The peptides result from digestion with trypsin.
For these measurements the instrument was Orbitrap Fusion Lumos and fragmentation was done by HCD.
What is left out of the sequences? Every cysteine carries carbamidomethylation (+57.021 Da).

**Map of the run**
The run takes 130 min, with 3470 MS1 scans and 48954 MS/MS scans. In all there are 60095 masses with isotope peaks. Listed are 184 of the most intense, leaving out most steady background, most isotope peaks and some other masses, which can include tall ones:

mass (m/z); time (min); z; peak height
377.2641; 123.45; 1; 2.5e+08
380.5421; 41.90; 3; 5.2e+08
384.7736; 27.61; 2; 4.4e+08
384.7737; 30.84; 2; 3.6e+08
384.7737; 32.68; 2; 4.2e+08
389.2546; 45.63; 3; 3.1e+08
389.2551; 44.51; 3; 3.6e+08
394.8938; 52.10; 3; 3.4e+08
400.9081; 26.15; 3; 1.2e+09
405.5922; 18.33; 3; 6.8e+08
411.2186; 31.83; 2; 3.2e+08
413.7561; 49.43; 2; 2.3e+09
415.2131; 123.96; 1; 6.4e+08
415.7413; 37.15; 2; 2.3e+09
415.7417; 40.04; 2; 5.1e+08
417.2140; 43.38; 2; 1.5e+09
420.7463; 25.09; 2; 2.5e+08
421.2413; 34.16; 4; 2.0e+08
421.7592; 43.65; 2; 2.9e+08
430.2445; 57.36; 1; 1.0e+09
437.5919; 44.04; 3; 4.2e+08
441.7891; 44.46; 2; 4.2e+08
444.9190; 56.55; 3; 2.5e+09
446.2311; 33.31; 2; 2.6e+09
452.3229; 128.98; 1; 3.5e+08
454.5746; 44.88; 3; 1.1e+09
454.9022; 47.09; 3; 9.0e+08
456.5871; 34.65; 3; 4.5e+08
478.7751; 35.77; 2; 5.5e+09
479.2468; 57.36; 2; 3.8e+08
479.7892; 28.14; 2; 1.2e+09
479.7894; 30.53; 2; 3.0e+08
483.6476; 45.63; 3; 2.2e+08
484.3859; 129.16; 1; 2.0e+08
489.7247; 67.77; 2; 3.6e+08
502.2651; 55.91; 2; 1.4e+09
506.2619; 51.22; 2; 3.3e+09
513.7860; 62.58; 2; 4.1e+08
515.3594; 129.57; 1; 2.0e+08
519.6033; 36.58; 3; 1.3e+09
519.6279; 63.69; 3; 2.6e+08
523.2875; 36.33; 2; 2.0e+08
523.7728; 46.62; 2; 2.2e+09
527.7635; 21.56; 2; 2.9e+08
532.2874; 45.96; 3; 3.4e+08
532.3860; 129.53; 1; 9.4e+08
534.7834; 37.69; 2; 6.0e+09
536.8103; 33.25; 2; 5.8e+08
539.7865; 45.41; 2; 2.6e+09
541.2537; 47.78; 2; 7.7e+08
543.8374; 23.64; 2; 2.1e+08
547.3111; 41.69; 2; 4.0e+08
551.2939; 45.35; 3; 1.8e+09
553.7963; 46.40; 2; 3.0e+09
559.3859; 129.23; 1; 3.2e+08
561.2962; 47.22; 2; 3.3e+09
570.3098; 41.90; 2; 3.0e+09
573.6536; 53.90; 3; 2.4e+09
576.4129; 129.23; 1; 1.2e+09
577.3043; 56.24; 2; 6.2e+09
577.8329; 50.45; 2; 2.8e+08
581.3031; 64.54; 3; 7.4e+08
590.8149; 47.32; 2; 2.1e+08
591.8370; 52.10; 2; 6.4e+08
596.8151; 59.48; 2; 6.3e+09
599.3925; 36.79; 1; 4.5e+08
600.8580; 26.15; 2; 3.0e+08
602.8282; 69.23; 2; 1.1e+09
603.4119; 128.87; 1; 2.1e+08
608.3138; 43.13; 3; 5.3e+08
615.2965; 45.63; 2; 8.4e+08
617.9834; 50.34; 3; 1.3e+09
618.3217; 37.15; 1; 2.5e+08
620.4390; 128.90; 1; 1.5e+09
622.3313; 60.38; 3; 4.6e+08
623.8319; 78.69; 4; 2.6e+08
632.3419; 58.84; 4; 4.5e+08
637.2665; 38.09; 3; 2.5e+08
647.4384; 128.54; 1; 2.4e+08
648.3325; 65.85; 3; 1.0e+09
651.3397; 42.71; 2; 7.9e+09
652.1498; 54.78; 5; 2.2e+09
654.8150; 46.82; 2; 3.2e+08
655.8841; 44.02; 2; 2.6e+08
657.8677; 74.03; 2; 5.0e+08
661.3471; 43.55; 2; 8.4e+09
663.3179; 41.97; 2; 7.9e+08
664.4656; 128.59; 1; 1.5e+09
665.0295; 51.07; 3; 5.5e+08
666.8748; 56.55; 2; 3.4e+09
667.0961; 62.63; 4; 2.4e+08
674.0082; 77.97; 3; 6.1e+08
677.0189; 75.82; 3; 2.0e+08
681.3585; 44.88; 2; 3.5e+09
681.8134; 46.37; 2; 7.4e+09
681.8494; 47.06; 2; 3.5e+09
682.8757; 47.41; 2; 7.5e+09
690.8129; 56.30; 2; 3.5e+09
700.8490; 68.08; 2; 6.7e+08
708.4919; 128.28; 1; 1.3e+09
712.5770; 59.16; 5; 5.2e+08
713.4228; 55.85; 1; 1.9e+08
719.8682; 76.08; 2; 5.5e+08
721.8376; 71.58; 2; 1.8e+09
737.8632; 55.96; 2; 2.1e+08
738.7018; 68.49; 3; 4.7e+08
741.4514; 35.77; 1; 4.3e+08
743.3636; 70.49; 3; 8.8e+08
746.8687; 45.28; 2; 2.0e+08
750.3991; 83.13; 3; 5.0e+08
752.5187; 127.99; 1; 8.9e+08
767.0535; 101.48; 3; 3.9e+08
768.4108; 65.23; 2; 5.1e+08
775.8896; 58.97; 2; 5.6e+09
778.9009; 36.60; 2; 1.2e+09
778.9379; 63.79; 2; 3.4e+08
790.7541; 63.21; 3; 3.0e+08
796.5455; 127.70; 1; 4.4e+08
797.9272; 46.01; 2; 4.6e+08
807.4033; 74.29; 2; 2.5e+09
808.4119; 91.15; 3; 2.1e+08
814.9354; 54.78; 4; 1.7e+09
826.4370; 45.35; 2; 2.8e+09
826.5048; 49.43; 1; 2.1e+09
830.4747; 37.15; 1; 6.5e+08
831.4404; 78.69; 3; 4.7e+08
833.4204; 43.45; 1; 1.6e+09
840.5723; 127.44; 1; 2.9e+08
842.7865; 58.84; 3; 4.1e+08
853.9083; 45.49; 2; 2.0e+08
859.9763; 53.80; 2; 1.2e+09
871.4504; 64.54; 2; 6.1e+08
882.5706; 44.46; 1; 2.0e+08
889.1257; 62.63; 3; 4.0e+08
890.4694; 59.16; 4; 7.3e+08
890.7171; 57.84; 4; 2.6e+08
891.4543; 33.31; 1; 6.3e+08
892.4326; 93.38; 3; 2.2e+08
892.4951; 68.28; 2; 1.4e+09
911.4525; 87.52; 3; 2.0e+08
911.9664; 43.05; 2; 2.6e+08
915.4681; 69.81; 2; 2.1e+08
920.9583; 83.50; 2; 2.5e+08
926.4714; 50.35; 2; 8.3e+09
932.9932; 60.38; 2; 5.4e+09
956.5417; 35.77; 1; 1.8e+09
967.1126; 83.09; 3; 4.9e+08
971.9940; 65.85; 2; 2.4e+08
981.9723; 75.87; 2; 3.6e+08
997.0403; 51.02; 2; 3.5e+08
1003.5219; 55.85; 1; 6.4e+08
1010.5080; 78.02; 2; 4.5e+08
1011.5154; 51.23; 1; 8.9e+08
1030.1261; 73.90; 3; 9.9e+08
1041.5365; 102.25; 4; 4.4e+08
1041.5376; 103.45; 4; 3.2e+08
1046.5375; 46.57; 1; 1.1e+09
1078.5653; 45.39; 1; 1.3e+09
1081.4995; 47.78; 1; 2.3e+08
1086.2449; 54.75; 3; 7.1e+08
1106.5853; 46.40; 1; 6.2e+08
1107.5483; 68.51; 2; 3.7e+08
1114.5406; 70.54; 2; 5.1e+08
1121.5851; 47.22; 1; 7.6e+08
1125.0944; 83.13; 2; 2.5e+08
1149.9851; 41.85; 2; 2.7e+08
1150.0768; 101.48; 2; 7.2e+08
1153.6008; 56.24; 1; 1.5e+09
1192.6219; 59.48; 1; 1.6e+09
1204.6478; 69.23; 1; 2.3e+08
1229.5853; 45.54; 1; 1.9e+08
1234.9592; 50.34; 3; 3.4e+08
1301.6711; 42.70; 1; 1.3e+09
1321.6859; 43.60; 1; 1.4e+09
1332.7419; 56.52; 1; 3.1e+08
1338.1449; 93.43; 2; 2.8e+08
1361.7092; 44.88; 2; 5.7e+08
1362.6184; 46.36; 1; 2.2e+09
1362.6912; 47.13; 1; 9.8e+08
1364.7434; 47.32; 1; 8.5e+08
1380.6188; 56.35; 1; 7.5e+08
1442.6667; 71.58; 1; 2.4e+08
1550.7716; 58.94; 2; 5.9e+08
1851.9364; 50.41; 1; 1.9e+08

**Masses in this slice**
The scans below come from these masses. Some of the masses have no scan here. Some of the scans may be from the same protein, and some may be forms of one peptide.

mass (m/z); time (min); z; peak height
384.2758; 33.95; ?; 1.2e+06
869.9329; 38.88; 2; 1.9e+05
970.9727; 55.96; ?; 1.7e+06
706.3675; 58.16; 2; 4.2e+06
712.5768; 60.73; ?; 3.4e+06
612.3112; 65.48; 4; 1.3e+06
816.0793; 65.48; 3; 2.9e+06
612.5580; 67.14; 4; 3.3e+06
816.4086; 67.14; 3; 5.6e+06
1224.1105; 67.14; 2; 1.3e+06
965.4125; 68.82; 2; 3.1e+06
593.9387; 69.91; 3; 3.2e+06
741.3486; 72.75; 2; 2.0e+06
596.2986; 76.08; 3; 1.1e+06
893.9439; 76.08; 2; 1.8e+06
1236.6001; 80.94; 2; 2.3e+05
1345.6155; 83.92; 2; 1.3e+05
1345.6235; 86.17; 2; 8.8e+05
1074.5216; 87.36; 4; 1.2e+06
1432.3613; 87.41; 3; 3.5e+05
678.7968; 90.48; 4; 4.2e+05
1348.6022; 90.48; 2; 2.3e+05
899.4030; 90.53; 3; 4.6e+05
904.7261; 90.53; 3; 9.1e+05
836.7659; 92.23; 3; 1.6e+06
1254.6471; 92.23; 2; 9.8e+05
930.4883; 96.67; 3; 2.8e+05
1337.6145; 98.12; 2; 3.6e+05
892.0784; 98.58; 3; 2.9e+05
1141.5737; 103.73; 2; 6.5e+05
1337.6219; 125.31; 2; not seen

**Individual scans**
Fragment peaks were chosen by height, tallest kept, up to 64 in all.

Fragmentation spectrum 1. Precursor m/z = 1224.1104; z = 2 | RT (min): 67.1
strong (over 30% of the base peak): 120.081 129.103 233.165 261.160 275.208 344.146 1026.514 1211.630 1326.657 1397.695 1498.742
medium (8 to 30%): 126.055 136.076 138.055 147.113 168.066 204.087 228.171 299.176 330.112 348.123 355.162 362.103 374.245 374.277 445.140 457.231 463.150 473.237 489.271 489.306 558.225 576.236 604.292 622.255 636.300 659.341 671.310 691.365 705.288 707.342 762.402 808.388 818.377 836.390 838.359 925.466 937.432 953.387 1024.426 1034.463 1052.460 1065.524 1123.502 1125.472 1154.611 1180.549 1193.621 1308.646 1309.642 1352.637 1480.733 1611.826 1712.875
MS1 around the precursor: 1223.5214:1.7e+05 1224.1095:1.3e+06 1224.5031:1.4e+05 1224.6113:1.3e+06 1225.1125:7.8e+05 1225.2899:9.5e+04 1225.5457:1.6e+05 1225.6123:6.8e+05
Assigned peaks: 147.11 -> y1, 275.21 -> y2, 374.28 -> y3, 489.31 -> y4, 691.37 -> y6, 762.40 -> y7, 925.47 -> y8, 1026.51 -> y9, 1154.61 -> y10, 1211.63 -> y11, 1326.66 -> y12, 1397.70 -> y13, 1498.74 -> y14, 1611.83 -> y15, 1712.88 -> y16, 261.16 -> b2, 374.25 -> b3, 489.27 -> b4, 836.39 -> b7, 129.10 -> y1-H2O, 1193.62 -> y11-H2O, 1308.65 -> y12-H2O, 1309.64 -> y12-NH3, 1480.73 -> y14-H2O, 818.38 -> b7-H2O, 233.17 -> a2, 808.39 -> a7, 228.17 -> internal VK, 330.11 -> internal DMT-H2O, 344.15 -> internal LDD, 348.12 -> internal DMT, 362.10 -> internal DDM, 457.23 -> internal LLDD, 463.15 -> internal DDMT, 120.08 -> imm F, 136.08 -> imm Y
Plausible peptides:
  FLLDDMTITAN[Deamidated]GKTYASDDVKK, confident, 99%

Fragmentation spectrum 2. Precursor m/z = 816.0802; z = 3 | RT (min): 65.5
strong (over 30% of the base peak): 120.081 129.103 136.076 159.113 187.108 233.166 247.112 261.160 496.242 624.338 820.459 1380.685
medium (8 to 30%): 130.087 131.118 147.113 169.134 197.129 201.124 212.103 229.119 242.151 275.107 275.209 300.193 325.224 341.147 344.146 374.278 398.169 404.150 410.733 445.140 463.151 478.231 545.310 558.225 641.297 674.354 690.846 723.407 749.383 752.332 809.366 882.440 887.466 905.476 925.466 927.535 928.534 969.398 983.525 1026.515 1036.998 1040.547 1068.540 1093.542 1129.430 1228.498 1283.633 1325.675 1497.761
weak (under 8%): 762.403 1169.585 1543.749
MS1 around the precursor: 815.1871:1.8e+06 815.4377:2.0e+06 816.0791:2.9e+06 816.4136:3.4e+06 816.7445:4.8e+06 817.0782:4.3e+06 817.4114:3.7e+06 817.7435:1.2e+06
Compared with scan 1, this peptide measures about 0.99 Da lighter. Shared peaks include scan 1's b2, y1, y2, y3, y7, y8 and y9. Shifted by that mass: that scan's y12 to 1325.68, y14 to 1497.76.
Assigned peaks: 147.11 -> y1, 275.21 -> y2, 374.28 -> y3, 762.40 -> y7, 925.47 -> y8, 1026.52 -> y9, 1325.68 -> y12, 1497.76 -> y14, 749.38 -> y14++, 1093.54 -> y20++, 261.16 -> b2, 129.10 -> y1-H2O, 130.09 -> y1-NH3, 233.17 -> a2, 344.15 -> internal LDD, 463.15 -> internal DDMT, 120.08 -> imm F, 136.08 -> imm Y
Plausible peptides:
  FLLDDMTITANGKTYASDDVKK, probable, 90%

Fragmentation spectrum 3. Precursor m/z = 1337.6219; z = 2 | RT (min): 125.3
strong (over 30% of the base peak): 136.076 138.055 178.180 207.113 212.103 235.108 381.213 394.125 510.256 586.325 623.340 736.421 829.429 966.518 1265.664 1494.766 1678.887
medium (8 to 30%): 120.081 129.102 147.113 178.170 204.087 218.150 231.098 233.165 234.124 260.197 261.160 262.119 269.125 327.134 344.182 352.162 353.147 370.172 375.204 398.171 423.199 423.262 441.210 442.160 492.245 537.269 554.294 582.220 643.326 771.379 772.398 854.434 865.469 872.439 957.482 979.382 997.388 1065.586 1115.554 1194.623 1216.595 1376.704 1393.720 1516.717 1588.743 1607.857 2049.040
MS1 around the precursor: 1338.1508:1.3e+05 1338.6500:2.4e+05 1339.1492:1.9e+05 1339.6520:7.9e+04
Assigned peaks: 147.11 -> y1, 260.20 -> y2, 423.26 -> y3, 586.33 -> y4, 772.40 -> y5, 829.43 -> y6, 957.48 -> y7, 1115.55 -> y9, 1216.60 -> y10, 1516.72 -> y13, 261.16 -> b2, 375.20 -> b3, 129.10 -> y1-H2O, 233.17 -> a2, 120.08 -> imm F, 136.08 -> imm Y
Plausible peptides:
  IFNFGTDEYANDATSAQGWYYLK, confident, 99%
Further peaks fit a co-eluting peptide: AYYDDPNGTALTQAEVTELIEYAK [z=2] - 218.15 -> y2, 235.11 -> b2, 381.21 -> y3, 398.17 -> b3, 510.26 -> y4, 623.34 -> y5, 736.42 -> y6, 865.47 -> y7, 966.52 -> y8, 997.39 -> b9, 1065.59 -> y9, 1194.62 -> y10, 1265.66 -> y11, 1393.72 -> y12, 1494.77 -> y13, 1607.86 -> y14, 1678.89 -> y15

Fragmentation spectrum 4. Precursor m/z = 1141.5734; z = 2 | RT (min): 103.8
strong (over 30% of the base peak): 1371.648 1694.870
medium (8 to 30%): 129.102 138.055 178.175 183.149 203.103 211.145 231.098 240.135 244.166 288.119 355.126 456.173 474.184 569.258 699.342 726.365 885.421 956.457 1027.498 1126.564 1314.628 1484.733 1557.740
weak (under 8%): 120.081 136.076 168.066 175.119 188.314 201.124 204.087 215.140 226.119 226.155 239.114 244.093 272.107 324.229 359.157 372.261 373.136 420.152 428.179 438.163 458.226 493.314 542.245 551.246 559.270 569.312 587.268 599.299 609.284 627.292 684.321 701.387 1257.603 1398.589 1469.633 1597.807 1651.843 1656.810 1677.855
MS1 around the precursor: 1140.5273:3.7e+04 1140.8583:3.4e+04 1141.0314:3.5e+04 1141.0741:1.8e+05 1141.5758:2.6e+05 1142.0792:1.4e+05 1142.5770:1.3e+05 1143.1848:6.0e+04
Assigned peaks: 244.17 -> y2, 372.26 -> y3, 701.39 -> y6, 627.29 -> b6, 726.37 -> b7, 129.10 -> y1-H2O, 226.16 -> y2-H2O, 272.11 -> b3-H2O, 609.28 -> b6-H2O, 599.30 -> a6
Plausible peptides:
  GTMVTHVGDENGQAAIAEEKPK, possible, 60%

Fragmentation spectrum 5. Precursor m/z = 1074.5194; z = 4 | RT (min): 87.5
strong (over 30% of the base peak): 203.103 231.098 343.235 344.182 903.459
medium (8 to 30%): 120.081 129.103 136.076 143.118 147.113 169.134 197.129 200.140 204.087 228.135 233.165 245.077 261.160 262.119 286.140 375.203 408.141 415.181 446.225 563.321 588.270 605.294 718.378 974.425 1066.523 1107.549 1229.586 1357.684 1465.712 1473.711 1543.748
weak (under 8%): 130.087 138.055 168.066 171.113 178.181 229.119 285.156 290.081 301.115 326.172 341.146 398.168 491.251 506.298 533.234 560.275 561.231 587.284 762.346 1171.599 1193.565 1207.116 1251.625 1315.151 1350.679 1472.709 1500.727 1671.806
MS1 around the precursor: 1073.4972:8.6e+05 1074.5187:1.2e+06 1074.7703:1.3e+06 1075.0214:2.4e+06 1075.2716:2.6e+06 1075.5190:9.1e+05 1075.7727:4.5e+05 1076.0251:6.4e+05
Assigned peaks: 147.11 -> y1, 343.24 -> y3, 506.30 -> y4, 563.32 -> y5, 903.46 -> y8, 1066.52 -> y9, 1229.59 -> y10, 1357.68 -> y11, 1472.71 -> y12, 1543.75 -> y13, 1671.81 -> y14, 1107.55 -> y19++, 1171.60 -> y20++, 1207.12 -> y21++, 1315.15 -> y23++, 1350.68 -> y24++, 1500.73 -> y27++, 231.10 -> b2, 344.18 -> b3, 491.25 -> b4, 605.29 -> b5, 718.38 -> b6, 129.10 -> y1-H2O, 130.09 -> y1-NH3, 326.17 -> b3-H2O, 587.28 -> b5-H2O, 588.27 -> b5-NH3, 203.10 -> a2, 143.12 -> internal IG-CO, 169.13 -> internal PV-CO, 171.11 -> internal IG, 197.13 -> internal PV, 200.14 -> internal AK, 228.14 -> internal NI, 229.12 -> internal LD, 233.17 -> internal IF-CO, 245.08 -> internal DE, 261.16 -> internal IF, 262.12 -> internal FN, 285.16 -> internal NIG, 286.14 -> internal GLD, 301.12 -> internal AND, 341.15 -> internal PNE, 375.20 -> internal IFN, 398.17 -> internal PNEG, 408.14 -> internal DEY, 415.18 -> internal GLDE, 561.23 -> internal PNEGY, 120.08 -> imm F, 136.08 -> imm Y, 1473.71 -> y12 13C
Plausible peptides:
  TEIFNIGLDEYANDATDAKGWSVLQADKYYPNEGYPVK, confident, 99%

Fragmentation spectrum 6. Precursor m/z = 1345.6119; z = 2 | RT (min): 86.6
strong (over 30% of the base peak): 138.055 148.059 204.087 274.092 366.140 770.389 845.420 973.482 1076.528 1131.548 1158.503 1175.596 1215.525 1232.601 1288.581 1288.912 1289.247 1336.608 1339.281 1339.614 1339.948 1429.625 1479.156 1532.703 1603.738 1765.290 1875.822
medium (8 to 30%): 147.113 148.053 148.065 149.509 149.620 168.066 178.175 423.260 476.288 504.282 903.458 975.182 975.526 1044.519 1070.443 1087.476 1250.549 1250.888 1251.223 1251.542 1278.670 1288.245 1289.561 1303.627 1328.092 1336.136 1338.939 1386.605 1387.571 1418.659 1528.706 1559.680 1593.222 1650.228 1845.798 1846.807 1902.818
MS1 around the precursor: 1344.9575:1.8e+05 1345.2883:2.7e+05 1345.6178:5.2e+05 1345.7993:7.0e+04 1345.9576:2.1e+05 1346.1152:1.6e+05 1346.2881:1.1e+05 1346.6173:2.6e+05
Compared with scan 3, this peptide measures about 15.98 Da heavier. Shared peaks include that scan's y1 and y3. Moved by the same mass: scan 3's y6 to 845.42, y7 to 973.48, y9 to 1131.55, y10 to 1232.60, y13 to 1532.70.
Assigned peaks: 147.11 -> y1, 423.26 -> y3, 845.42 -> y6, 973.48 -> y7, 1044.52 -> y8, 1131.55 -> y9, 1232.60 -> y10, 1303.63 -> y11, 1418.66 -> y12, 1532.70 -> y13, 1603.74 -> y14, 1215.53 -> y21++, 1087.48 -> b9, 1158.50 -> b10, 1387.57 -> b12, 1559.68 -> b14, 1845.80 -> b17, 1902.82 -> b18, 1070.44 -> b9-NH3, 1336.61 -> p-H2O++, 1846.81 -> b17 13C
Plausible peptides:
  IFNFGTDEYANDATSAQGW[Oxidation]YYLK, likely, 70%

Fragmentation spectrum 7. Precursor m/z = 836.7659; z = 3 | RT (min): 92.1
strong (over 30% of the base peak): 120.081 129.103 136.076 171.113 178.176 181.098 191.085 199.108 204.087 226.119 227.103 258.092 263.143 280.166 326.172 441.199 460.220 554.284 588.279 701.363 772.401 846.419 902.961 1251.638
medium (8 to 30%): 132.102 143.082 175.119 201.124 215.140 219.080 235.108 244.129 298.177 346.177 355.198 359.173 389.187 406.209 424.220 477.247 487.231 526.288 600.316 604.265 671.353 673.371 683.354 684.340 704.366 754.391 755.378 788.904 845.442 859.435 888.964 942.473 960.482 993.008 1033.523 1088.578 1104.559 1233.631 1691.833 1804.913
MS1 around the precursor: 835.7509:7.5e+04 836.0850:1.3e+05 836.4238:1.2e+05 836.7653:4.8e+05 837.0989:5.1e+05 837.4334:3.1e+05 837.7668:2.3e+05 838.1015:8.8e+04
Assigned peaks: 132.10 -> y1, 263.14 -> y2, 704.37 -> y7, 199.11 -> b2, 346.18 -> b3, 460.22 -> b4, 588.28 -> b5, 701.36 -> b6, 772.40 -> b7, 859.44 -> b8, 960.48 -> b9, 1088.58 -> b10, 1251.64 -> b11, 788.90 -> b14++, 1691.83 -> b15, 846.42 -> b15++, 1804.91 -> b16, 902.96 -> b16++, 389.19 -> y4-H2O, 181.10 -> b2-H2O, 683.35 -> b6-H2O, 684.34 -> b6-NH3, 754.39 -> b7-H2O, 755.38 -> b7-NH3, 942.47 -> b9-H2O, 1233.63 -> b11-H2O, 993.01 -> b18-H2O++, 171.11 -> a2, 673.37 -> a6, 191.09 -> internal SM-CO, 201.12 -> internal TV, 219.08 -> internal SM, 226.12 -> internal VGS-H2O, 227.10 -> internal PE, 244.13 -> internal VGS, 280.17 -> internal PTV-H2O, 298.18 -> internal PTV, 326.17 -> internal PEV, 355.20 -> internal PTVG, 359.17 -> internal PFN, 441.20 -> internal PEVD, 487.23 -> internal PFNQ, 554.28 -> internal PEVDL, 600.32 -> internal PFNQL, 671.35 -> internal PFNQLA, 120.08 -> imm F, 136.08 -> imm Y
Plausible peptides:
  TPFNQLASTKYPEVDLPTVGSML, confident, 98%

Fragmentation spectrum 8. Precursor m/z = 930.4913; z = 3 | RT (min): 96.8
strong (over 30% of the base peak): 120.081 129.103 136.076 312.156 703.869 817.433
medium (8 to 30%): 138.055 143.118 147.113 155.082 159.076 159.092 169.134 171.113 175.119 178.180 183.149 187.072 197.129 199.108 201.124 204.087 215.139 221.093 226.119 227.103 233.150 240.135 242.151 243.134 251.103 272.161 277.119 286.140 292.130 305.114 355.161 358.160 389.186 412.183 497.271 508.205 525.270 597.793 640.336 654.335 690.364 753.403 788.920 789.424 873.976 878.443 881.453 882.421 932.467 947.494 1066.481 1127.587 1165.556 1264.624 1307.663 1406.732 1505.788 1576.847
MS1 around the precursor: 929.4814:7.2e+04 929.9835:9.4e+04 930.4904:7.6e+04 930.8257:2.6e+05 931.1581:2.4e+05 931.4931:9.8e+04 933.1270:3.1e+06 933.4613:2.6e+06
Assigned peaks: 233.15 -> y2, 597.79 -> b12++, 1307.66 -> b13, 654.34 -> b13++, 1406.73 -> b14, 703.87 -> b14++, 1505.79 -> b15, 753.40 -> b15++, 1576.85 -> b16, 788.92 -> b16++, 817.43 -> b17++, 873.98 -> b18++, 947.49 -> b19++, 215.14 -> y2-H2O, 272.16 -> y3-H2O, 242.15 -> internal AGL, 292.13 -> internal AYG, 389.19 -> internal AGLM[Oxidation], 136.08 -> imm Y, 789.42 -> b16++ 13C
Plausible peptides:
  KLPETGTHDSAGLVVAGLM[Oxidation]STLAAYGLT, probable, 90%

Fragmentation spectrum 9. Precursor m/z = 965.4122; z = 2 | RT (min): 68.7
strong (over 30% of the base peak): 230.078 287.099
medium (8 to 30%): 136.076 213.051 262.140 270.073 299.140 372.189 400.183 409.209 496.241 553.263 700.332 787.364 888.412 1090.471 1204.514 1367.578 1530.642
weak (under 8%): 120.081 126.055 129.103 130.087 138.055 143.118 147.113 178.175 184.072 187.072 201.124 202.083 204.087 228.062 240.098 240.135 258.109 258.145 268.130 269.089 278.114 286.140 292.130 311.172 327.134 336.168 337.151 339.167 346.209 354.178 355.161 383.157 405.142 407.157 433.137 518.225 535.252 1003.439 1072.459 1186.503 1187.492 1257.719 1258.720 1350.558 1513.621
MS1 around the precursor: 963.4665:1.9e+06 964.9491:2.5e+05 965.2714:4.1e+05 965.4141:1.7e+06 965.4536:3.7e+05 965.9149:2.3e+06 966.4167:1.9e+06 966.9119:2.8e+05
Assigned peaks: 147.11 -> y1, 262.14 -> y2, 409.21 -> y3, 496.24 -> y4, 553.26 -> y5, 700.33 -> y6, 787.36 -> y7, 888.41 -> y8, 1003.44 -> y9, 1090.47 -> y10, 1204.51 -> y11, 1367.58 -> y12, 1530.64 -> y13, 230.08 -> b2, 287.10 -> b3, 400.18 -> b4, 129.10 -> y1-H2O, 130.09 -> y1-NH3, 535.25 -> y5-H2O, 1072.46 -> y10-H2O, 1186.50 -> y11-H2O, 1187.49 -> y11-NH3, 1350.56 -> y12-NH3, 1513.62 -> y13-NH3, 213.05 -> b2-NH3, 269.09 -> b3-H2O, 270.07 -> b3-NH3, 383.16 -> b4-NH3, 202.08 -> a2, 372.19 -> a4, 278.11 -> internal YN, 286.14 -> internal DGI, 292.13 -> internal SFG, 299.14 -> internal YY-CO, 327.13 -> internal YY, 407.16 -> internal GSFD, 120.08 -> imm F, 136.08 -> imm Y
Plausible peptides:
  NDGIYYNSDTSFGSFDK, confident, 99%

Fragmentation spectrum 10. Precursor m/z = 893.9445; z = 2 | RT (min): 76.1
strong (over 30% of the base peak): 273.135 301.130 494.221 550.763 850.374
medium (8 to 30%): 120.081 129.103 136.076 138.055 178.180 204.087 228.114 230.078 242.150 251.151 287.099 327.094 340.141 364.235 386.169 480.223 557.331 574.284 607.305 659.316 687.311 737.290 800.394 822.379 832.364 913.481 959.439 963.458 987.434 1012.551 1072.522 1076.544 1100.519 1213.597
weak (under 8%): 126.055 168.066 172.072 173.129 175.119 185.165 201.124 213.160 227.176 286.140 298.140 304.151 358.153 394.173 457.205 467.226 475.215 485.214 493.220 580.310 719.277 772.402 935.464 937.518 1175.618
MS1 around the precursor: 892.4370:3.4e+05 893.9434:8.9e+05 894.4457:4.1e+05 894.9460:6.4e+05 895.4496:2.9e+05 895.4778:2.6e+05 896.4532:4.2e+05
Assigned peaks: 304.15 -> y3, 475.22 -> y5, 574.28 -> y6, 937.52 -> y9, 301.13 -> b2, 358.15 -> b3, 737.29 -> b6, 850.37 -> b7, 987.43 -> b8, 494.22 -> b8++, 1100.52 -> b9, 550.76 -> b9++, 1213.60 -> b10, 607.31 -> b10++, 286.14 -> y3-H2O, 457.21 -> y5-H2O, 340.14 -> b3-H2O, 719.28 -> b6-H2O, 832.36 -> b7-H2O, 485.21 -> b8-H2O++, 273.14 -> a2, 822.38 -> a7, 959.44 -> a8, 1072.52 -> a9, 172.07 -> internal GN, 185.17 -> internal LV-CO, 213.16 -> internal LV, 227.18 -> internal LL, 230.08 -> internal ND, 251.15 -> internal LH, 287.10 -> internal GND, 364.24 -> internal LHL, 386.17 -> internal VGND, 467.23 -> internal TDLH, 136.08 -> imm Y
Plausible peptides:
  HYGYTDLHLLVGNDGL, confident, 99%

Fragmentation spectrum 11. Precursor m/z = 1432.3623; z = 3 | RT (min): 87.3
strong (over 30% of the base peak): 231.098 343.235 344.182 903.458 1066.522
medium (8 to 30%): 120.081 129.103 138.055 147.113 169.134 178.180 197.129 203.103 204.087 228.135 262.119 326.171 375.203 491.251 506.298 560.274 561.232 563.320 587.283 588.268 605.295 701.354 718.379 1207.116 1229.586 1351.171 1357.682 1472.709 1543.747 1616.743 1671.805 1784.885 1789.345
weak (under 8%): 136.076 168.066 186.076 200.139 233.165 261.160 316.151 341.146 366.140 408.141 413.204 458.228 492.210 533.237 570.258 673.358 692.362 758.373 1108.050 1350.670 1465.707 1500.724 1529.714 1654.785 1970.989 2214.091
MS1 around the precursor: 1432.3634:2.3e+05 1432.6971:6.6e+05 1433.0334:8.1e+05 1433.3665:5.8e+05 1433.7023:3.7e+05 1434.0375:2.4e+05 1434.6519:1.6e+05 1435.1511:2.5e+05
The same neutral mass as scan 5, in a different charge state and at about the same time. Recurring here: scan 5's y10, y11, y12, y13, y14, y21++, y24++ and y27++.
Assigned peaks: 147.11 -> y1, 343.24 -> y3, 506.30 -> y4, 563.32 -> y5, 692.36 -> y6, 903.46 -> y8, 1066.52 -> y9, 1229.59 -> y10, 1357.68 -> y11, 1472.71 -> y12, 1543.75 -> y13, 1671.81 -> y14, 1784.89 -> y15, 1970.99 -> y17, 2214.09 -> y19, 1207.12 -> y21++, 1350.67 -> y24++, 1500.72 -> y27++, 1789.35 -> y32++, 231.10 -> b2, 344.18 -> b3, 491.25 -> b4, 605.30 -> b5, 718.38 -> b6, 129.10 -> y1-H2O, 1654.79 -> y14-NH3, 326.17 -> b3-H2O, 587.28 -> b5-H2O, 588.27 -> b5-NH3, 701.35 -> b6-NH3, 758.37 -> b7-NH3, 203.10 -> a2, 169.13 -> internal PV-CO, 197.13 -> internal PV, 200.14 -> internal AK, 228.14 -> internal NI, 233.17 -> internal IF-CO, 261.16 -> internal IF, 262.12 -> internal FN, 341.15 -> internal PNE, 375.20 -> internal IFN, 408.14 -> internal DEY, 561.23 -> internal PNEGY, 570.26 -> internal DKYY, 120.08 -> imm F, 136.08 -> imm Y, 1351.17 -> y24++ 13C
Plausible peptides:
  TEIFNIGLDEYANDATDAKGWSVLQADKYYPNEGYPVK, confident, 99%

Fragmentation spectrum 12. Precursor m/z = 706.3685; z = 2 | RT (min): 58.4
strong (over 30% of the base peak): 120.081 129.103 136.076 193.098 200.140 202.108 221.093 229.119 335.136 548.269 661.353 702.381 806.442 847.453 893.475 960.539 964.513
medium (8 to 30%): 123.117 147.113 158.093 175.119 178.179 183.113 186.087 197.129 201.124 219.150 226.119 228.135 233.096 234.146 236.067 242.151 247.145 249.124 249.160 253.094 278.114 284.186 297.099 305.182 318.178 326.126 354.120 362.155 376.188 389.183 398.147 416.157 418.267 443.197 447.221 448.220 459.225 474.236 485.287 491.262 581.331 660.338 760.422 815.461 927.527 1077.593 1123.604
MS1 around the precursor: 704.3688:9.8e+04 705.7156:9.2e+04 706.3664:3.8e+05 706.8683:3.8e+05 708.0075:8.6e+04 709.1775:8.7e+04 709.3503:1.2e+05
Assigned peaks: 147.11 -> y1, 234.15 -> y2, 305.18 -> y3, 418.27 -> y4, 581.33 -> y5, 806.44 -> y7, 893.48 -> y8, 964.51 -> y9, 1077.59 -> y10, 221.09 -> b2, 335.14 -> b3, 448.22 -> b4, 129.10 -> y1-H2O, 193.10 -> a2, 389.18 -> internal PQY, 660.34 -> internal PQYLAS, 136.08 -> imm Y
Plausible peptides:
  GYNLASPQYLASK, confident, 99%

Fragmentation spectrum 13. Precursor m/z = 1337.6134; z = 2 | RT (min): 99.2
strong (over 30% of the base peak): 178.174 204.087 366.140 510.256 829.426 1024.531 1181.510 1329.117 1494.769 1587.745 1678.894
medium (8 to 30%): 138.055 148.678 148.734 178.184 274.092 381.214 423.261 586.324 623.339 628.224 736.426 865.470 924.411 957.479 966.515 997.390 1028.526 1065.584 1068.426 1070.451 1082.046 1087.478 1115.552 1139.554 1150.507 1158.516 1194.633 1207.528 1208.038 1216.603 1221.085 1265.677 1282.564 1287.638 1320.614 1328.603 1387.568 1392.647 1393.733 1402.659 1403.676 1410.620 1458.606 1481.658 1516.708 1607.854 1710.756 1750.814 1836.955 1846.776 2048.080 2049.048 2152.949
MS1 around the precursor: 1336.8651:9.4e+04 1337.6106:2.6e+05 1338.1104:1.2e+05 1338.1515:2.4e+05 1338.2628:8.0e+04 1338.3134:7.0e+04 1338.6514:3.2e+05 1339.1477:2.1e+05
Same precursor as scan 3, but 26 min earlier. Shared peaks include scan 3's y3, y4, y6, y7, y9, y10 and y13.
Assigned peaks: 423.26 -> y3, 586.32 -> y4, 829.43 -> y6, 957.48 -> y7, 1028.53 -> y8, 1115.55 -> y9, 1216.60 -> y10, 1287.64 -> y11, 1402.66 -> y12, 1516.71 -> y13, 1587.75 -> y14, 1750.81 -> y15, 2152.95 -> y19, 1150.51 -> y20++, 1207.53 -> y21++, 924.41 -> b8, 1087.48 -> b9, 1158.52 -> b10, 1387.57 -> b12, 1458.61 -> b13, 1070.45 -> b9-NH3, 1328.60 -> p-H2O++, 1329.12 -> p-NH3++, 1208.04 -> y21++ 13C
Plausible peptides:
  IFNFGTDEYANDATSAQGWYYLK, confident, 99%
Further peaks fit a co-eluting peptide: AYYDDPNGTALTQAEVTELIEYAK [z=2] - 381.21 -> y3, 510.26 -> y4, 623.34 -> y5, 628.22 -> b5, 736.43 -> y6, 865.47 -> y7, 966.52 -> y8, 997.39 -> b9, 1065.58 -> y9, 1068.43 -> b10, 1181.51 -> b11, 1194.63 -> y10, 1282.56 -> b12, 1410.62 -> b13, 1481.66 -> b14, 1494.77 -> y13, 1607.85 -> y14, 1678.89 -> y15, 1836.96 -> y17

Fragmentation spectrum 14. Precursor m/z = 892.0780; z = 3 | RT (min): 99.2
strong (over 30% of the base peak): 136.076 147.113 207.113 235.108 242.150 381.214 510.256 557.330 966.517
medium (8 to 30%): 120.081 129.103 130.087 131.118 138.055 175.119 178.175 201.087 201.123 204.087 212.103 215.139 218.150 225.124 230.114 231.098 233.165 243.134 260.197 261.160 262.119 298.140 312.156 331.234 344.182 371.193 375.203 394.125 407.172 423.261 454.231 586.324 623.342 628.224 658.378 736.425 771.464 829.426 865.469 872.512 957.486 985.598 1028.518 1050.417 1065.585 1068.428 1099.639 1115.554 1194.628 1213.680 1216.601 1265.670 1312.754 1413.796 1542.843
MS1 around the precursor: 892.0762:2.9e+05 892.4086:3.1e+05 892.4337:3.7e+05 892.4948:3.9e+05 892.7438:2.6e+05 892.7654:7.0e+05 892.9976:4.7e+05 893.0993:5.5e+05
The same neutral mass as scan 13, in a different charge state and at about the same time. Shared peaks include scan 13's y3, y4, y6, y7, y8, y9 and y10.
Assigned peaks: 147.11 -> y1, 260.20 -> y2, 423.26 -> y3, 586.32 -> y4, 829.43 -> y6, 957.49 -> y7, 1028.52 -> y8, 1115.55 -> y9, 1216.60 -> y10, 261.16 -> b2, 375.20 -> b3, 129.10 -> y1-H2O, 130.09 -> y1-NH3, 233.17 -> a2, 407.17 -> internal GWY, 120.08 -> imm F, 136.08 -> imm Y
Plausible peptides:
  IFNFGTDEYANDATSAQGWYYLK, confident, 99%
Further peaks fit a co-eluting peptide: AYYDDPNGTALTQAEVTELIEYAK [z=3] - 218.15 -> y2, 235.11 -> b2, 381.21 -> y3, 510.26 -> y4, 623.34 -> y5, 628.22 -> b5, 736.43 -> y6, 865.47 -> y7, 966.52 -> y8, 1065.59 -> y9, 1068.43 -> b10, 1194.63 -> y10, 1265.67 -> y11

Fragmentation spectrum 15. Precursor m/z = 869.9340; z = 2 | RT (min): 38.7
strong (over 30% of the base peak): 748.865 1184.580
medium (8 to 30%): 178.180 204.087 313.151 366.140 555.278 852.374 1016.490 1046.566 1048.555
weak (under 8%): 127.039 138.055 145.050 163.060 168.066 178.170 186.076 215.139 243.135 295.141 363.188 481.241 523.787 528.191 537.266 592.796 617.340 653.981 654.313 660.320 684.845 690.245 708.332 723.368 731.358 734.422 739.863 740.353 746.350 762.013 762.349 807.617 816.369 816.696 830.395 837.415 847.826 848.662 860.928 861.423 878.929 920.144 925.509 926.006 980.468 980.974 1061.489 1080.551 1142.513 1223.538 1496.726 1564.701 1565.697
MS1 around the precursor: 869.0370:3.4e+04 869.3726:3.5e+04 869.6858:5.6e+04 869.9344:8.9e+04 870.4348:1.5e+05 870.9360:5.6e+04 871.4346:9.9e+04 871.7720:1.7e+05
Assigned peaks: 363.19 -> y3, 660.32 -> y6, 731.36 -> y7, 1016.49 -> y10, 1184.58 -> y12, 592.80 -> y12++, 1496.73 -> y15, 748.87 -> y15++, 243.14 -> b2, 555.28 -> b5, 723.37 -> b7, 739.86 -> y15-H2O++, 740.35 -> y15-NH3++, 537.27 -> b5-H2O, 215.14 -> a2, 860.93 -> p-H2O++, 861.42 -> p-NH3++, 295.14 -> internal PSQ-H2O, 313.15 -> internal PSQ, 481.24 -> internal PSQPA
Plausible peptides:
  EIPSQPAPSTAPAEESK, probable, 90%

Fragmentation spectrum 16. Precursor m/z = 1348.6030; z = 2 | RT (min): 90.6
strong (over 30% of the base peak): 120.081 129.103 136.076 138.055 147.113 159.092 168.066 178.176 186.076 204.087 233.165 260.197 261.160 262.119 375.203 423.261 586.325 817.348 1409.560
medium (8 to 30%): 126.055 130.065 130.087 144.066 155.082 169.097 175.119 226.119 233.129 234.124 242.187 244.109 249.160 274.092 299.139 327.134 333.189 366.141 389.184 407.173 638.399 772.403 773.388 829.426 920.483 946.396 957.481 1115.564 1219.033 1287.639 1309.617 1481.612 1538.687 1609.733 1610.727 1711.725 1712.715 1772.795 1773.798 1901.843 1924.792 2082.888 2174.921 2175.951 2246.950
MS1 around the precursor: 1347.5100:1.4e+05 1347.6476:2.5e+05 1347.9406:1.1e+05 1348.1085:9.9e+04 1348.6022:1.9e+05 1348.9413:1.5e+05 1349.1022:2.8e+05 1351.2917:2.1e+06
Relative to scan 3, the neutral mass is about 21.96 Da heavier. Shared peaks include scan 3's y1, y2, y3, y4, y5, y6, y7 and y9. Moved by the same mass: scan 3's y13 to 1538.69.
Assigned peaks: 147.11 -> y1, 260.20 -> y2, 423.26 -> y3, 586.33 -> y4, 772.40 -> y5, 829.43 -> y6, 957.48 -> y7, 1115.56 -> y9, 1287.64 -> y11, 1538.69 -> y13, 1609.73 -> y14, 1772.80 -> y15, 1901.84 -> y16, 2174.92 -> y19, 261.16 -> b2, 375.20 -> b3, 1409.56 -> b12, 1924.79 -> b18, 129.10 -> y1-H2O, 130.09 -> y1-NH3, 242.19 -> y2-H2O, 233.17 -> a2, 234.12 -> internal FN-CO, 244.11 -> internal GW, 262.12 -> internal FN, 299.14 -> internal YY-CO, 327.13 -> internal YY, 407.17 -> internal GWY, 120.08 -> imm F, 136.08 -> imm Y, 159.09 -> imm W, 1610.73 -> y14 13C, 1773.80 -> y15 13C
Plausible peptides:
  IFNFGTDEYANDATSAQGWYYLK with a sodium ion in place of a proton (+21.982 Da) (unlocalised), probable, 90%

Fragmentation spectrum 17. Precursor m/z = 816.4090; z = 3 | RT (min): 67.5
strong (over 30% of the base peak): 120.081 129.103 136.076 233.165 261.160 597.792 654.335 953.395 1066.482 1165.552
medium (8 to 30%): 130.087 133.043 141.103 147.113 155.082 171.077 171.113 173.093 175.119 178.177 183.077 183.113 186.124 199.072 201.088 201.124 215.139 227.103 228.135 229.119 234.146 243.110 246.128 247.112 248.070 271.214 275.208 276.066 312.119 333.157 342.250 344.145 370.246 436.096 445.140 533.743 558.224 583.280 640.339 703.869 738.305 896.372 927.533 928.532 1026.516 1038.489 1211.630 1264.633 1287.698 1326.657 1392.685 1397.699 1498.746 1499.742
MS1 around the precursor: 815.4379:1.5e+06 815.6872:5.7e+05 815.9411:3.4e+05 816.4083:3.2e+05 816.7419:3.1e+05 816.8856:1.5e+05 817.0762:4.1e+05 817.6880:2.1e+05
The same neutral mass as scan 1, in a different charge state and at about the same time. Shared peaks include scan 1's b2, y1, y2, y9, y11, y12, y13 and y14.
Assigned peaks: 147.11 -> y1, 275.21 -> y2, 1026.52 -> y9, 1211.63 -> y11, 1326.66 -> y12, 1397.70 -> y13, 1498.75 -> y14, 261.16 -> b2, 129.10 -> y1-H2O, 130.09 -> y1-NH3, 233.17 -> a2, 344.15 -> internal LDD, 120.08 -> imm F, 136.08 -> imm Y, 1499.74 -> y14 13C
Plausible peptides:
  FLLDDMTITAN[Deamidated]GKTYASDDVKK, probable, 90%

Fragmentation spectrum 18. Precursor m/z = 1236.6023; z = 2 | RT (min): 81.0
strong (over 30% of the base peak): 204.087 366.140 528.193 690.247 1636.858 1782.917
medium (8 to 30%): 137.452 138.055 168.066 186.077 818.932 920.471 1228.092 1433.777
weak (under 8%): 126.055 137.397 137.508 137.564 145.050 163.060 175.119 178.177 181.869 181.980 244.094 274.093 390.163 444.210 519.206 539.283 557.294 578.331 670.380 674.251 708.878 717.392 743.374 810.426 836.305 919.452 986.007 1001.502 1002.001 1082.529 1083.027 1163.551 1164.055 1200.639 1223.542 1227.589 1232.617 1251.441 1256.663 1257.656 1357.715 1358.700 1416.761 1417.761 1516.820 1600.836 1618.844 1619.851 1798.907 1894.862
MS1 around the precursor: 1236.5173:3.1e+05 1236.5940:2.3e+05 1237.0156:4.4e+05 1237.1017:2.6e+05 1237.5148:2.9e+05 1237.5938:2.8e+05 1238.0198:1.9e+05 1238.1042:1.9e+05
Assigned peaks: 578.33 -> y6, 919.45 -> y9, 986.01 -> y17++, 1894.86 -> b16, 1163.55 -> b21++, 1223.54 -> b10-NH3, 1227.59 -> p-H2O++, 1228.09 -> p-NH3++, 1164.06 -> b21++ 13C
Plausible peptides:
  NTNGDWYYILGQKPEDGGGFLK, possible, 60%

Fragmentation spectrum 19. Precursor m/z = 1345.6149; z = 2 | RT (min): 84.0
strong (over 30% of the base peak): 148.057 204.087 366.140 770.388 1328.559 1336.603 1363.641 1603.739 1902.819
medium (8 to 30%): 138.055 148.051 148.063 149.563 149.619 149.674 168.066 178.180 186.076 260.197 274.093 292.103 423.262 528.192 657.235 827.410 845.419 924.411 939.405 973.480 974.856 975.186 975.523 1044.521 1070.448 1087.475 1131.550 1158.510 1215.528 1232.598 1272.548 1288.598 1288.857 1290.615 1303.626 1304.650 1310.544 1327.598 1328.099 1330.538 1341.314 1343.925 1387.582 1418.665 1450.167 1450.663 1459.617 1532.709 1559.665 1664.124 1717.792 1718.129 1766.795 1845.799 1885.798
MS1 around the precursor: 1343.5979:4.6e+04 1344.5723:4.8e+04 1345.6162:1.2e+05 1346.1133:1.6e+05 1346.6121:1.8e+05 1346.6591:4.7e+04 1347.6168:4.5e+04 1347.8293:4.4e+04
Compared with scan 3, the neutral mass is about 15.99 Da heavier. Recurring here: scan 3's y2 and y3. Shifted by that mass: scan 3's y6 to 845.42, y7 to 973.48, y9 to 1131.55, y10 to 1232.60, y13 to 1532.71.
Assigned peaks: 260.20 -> y2, 423.26 -> y3, 845.42 -> y6, 973.48 -> y7, 1044.52 -> y8, 1131.55 -> y9, 1232.60 -> y10, 1303.63 -> y11, 1418.67 -> y12, 1532.71 -> y13, 1603.74 -> y14, 1766.80 -> y15, 1215.53 -> y21++, 924.41 -> b8, 1087.48 -> b9, 1158.51 -> b10, 1272.55 -> b11, 1387.58 -> b12, 1559.67 -> b14, 1845.80 -> b17, 1902.82 -> b18, 1070.45 -> b9-NH3, 1885.80 -> b18-NH3, 1336.60 -> p-H2O++
Plausible peptides:
  IFNFGTDEYANDATSAQGW[Oxidation]YYLK, likely, 70%

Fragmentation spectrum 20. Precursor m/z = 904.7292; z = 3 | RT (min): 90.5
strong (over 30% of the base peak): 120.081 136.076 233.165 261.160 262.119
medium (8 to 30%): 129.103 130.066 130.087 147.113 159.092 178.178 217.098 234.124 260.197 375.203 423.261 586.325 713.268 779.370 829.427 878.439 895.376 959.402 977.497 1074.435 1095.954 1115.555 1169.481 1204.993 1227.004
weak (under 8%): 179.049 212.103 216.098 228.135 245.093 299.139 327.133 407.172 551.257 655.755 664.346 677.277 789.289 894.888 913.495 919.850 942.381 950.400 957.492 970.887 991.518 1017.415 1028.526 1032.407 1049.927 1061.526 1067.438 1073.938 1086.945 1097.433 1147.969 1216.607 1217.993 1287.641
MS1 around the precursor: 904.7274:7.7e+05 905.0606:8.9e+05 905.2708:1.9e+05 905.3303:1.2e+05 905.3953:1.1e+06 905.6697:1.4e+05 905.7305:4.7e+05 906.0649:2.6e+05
Against scan 3, the neutral mass is about 37.94 Da heavier. Recurring here: scan 3's y1, y2, y3, y4, y6, y7, y9 and y10.
Assigned peaks: 147.11 -> y1, 260.20 -> y2, 423.26 -> y3, 586.33 -> y4, 829.43 -> y6, 957.49 -> y7, 1028.53 -> y8, 1115.56 -> y9, 1216.61 -> y10, 1287.64 -> y11, 894.89 -> y15++, 959.40 -> y16++, 1067.44 -> y18++, 1095.95 -> y19++, 1169.48 -> y20++, 261.16 -> b2, 375.20 -> b3, 129.10 -> y1-H2O, 130.09 -> y1-NH3, 950.40 -> y16-H2O++, 1086.95 -> y19-H2O++, 1217.99 -> y21-NH3++, 233.17 -> a2, 234.12 -> internal FN-CO, 262.12 -> internal FN, 299.14 -> internal YY-CO, 327.13 -> internal YY, 407.17 -> internal GWY, 120.08 -> imm F, 136.08 -> imm Y, 159.09 -> imm W
Plausible peptides:
  IFNFGTDEYANDATSAQGWYYLK + a calcium ion in place of two protons (+37.947 Da) (site open), probable, 90%

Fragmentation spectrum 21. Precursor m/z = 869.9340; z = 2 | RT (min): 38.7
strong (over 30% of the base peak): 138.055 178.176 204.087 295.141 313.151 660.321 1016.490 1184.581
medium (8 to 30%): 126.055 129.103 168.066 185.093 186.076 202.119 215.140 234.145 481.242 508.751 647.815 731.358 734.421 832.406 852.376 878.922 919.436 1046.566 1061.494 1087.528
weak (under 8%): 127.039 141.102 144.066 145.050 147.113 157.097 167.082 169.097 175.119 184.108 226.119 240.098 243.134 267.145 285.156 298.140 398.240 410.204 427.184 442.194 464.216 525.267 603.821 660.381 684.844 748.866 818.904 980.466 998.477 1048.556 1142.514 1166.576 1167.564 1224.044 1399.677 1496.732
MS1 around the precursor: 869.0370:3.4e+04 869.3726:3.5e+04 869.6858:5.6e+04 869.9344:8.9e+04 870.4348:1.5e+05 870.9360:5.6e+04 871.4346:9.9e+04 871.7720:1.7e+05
Same precursor as scan 15 and at about the same time. The peaks in common include that scan's b2, y6, y7, y10, y12, y15 and y15++.
Assigned peaks: 147.11 -> y1, 234.15 -> y2, 660.32 -> y6, 731.36 -> y7, 832.41 -> y8, 919.44 -> y9, 1016.49 -> y10, 508.75 -> y10++, 1087.53 -> y11, 1184.58 -> y12, 1399.68 -> y14, 1496.73 -> y15, 748.87 -> y15++, 243.13 -> b2, 129.10 -> y1-H2O, 998.48 -> y10-H2O, 1166.58 -> y12-H2O, 1167.56 -> y12-NH3, 647.82 -> y13-H2O++, 215.14 -> a2, 141.10 -> internal PA-CO, 157.10 -> internal PS-CO, 167.08 -> internal PS-H2O, 169.10 -> internal PA, 185.09 -> internal PS, 226.12 -> internal QP, 295.14 -> internal PSQ-H2O, 298.14 -> internal PAE, 313.15 -> internal PSQ, 410.20 -> internal PSQP, 427.18 -> internal PAEE, 481.24 -> internal PSQPA, 525.27 -> internal PAPSTA
Plausible peptides:
  EIPSQPAPSTAPAEESK, confident, 99%

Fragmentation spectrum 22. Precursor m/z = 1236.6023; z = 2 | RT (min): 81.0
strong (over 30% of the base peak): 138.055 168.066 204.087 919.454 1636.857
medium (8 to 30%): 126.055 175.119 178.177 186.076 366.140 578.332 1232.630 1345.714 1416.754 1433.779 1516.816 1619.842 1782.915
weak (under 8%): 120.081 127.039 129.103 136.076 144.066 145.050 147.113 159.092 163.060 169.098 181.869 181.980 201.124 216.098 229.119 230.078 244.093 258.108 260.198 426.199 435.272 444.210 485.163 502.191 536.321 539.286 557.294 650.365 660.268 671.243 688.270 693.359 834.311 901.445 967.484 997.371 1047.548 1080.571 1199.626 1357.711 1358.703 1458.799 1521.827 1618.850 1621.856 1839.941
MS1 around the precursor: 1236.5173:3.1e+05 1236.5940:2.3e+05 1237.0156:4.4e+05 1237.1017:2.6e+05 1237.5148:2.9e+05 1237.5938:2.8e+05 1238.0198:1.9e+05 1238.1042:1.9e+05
Assigned peaks: 147.11 -> y1, 260.20 -> y2, 578.33 -> y6, 693.36 -> y7, 919.45 -> y9, 1047.55 -> y10, 1232.63 -> y12, 1345.71 -> y13, 1458.80 -> y14, 1621.86 -> y15, 216.10 -> b2, 502.19 -> b5, 688.27 -> b6, 129.10 -> y1-H2O, 901.45 -> y9-H2O, 485.16 -> b5-NH3, 671.24 -> b6-NH3, 834.31 -> b7-NH3, 997.37 -> b8-NH3, 120.08 -> imm F, 136.08 -> imm Y, 159.09 -> imm W
Plausible peptides:
  NTNGDWYYILGQKPEDGGGFLK, confident, 99%

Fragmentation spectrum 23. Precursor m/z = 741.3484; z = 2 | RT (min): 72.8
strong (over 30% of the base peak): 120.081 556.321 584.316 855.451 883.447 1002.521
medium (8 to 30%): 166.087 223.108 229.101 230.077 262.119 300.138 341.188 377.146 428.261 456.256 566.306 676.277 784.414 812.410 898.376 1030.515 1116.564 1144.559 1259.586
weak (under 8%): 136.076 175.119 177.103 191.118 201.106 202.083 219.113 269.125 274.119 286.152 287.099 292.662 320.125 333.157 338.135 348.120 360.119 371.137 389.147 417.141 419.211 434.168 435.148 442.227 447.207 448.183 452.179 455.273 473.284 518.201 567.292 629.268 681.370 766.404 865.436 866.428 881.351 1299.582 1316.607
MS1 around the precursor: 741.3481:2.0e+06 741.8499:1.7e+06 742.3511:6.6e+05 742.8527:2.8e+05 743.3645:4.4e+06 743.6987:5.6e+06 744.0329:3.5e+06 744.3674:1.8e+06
Assigned peaks: 166.09 -> y1, 223.11 -> y2, 338.14 -> y3, 452.18 -> y4, 898.38 -> y8, 286.15 -> b2, 456.26 -> b4, 584.32 -> b5, 681.37 -> b6, 341.19 -> b6++, 812.41 -> b7, 883.45 -> b8, 442.23 -> b8++, 1030.52 -> b9, 1144.56 -> b10, 1259.59 -> b11, 1316.61 -> b12, 320.13 -> y3-H2O, 434.17 -> y4-H2O, 435.15 -> y4-NH3, 881.35 -> y8-NH3, 269.13 -> b2-NH3, 566.31 -> b5-H2O, 567.29 -> b5-NH3, 865.44 -> b8-H2O, 866.43 -> b8-NH3, 1299.58 -> b12-NH3, 428.26 -> a4, 556.32 -> a5, 784.41 -> a7, 855.45 -> a8, 1002.52 -> a9, 1116.56 -> a10, 191.12 -> internal AF-CO, 201.11 -> internal PM-CO, 202.08 -> internal ND-CO, 219.11 -> internal AF, 229.10 -> internal PM, 230.08 -> internal ND, 262.12 -> internal FN, 287.10 -> internal NDG, 300.14 -> internal PMA, 333.16 -> internal AFN, 377.15 -> internal FND, 447.21 -> internal PMAF, 448.18 -> internal AFND, 455.27 -> internal RGLQ, 676.28 -> internal PMAFND, 120.08 -> imm F
Plausible peptides:
  ERGLQPMAFNDGF, confident, 99%

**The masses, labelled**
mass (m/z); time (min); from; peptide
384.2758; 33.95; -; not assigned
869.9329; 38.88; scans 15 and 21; EIPSQPAPSTAPAEESK
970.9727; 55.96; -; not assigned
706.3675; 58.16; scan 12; GYNLASPQYLASK
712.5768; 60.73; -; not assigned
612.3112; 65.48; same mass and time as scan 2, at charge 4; FLLDDMTITANGKTYASDDVKK
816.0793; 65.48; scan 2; FLLDDMTITANGKTYASDDVKK
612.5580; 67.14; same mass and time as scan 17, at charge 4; FLLDDMTITAN[Deamidated]GKTYASDDVKK
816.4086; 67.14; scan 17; FLLDDMTITAN[Deamidated]GKTYASDDVKK
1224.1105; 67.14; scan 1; FLLDDMTITAN[Deamidated]GKTYASDDVKK
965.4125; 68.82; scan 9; NDGIYYNSDTSFGSFDK
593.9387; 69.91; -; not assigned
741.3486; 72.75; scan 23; ERGLQPMAFNDGF
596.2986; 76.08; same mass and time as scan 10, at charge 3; HYGYTDLHLLVGNDGL
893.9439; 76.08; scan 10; HYGYTDLHLLVGNDGL
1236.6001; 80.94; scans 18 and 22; NTNGDWYYILGQKPEDGGGFLK
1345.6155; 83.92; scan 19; IFNFGTDEYANDATSAQGW[Oxidation]YYLK (uncertain)
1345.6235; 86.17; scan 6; IFNFGTDEYANDATSAQGW[Oxidation]YYLK (uncertain)
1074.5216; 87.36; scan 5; TEIFNIGLDEYANDATDAKGWSVLQADKYYPNEGYPVK
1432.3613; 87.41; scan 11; TEIFNIGLDEYANDATDAKGWSVLQADKYYPNEGYPVK
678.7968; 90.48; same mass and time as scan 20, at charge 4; IFNFGTDEYANDATSAQGWYYLK with a calcium ion in place of two protons (+37.947 Da) (unlocalised)
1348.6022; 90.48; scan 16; IFNFGTDEYANDATSAQGWYYLK with a sodium ion in place of a proton (+21.982 Da) (unlocalised)
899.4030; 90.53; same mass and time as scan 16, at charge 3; IFNFGTDEYANDATSAQGWYYLK and a sodium ion in place of a proton (+21.982 Da), position not fixed by the fragments
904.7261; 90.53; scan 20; IFNFGTDEYANDATSAQGWYYLK with a calcium ion in place of two protons (+37.947 Da); the site is not settled
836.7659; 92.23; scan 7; TPFNQLASTKYPEVDLPTVGSML
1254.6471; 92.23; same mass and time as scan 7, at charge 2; TPFNQLASTKYPEVDLPTVGSML
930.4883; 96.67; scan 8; KLPETGTHDSAGLVVAGLM[Oxidation]STLAAYGLT
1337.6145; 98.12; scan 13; IFNFGTDEYANDATSAQGWYYLK
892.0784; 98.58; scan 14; IFNFGTDEYANDATSAQGWYYLK
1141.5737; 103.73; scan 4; GTMVTHVGDENGQAAIAEEKPK (uncertain)
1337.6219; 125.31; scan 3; IFNFGTDEYANDATSAQGWYYLK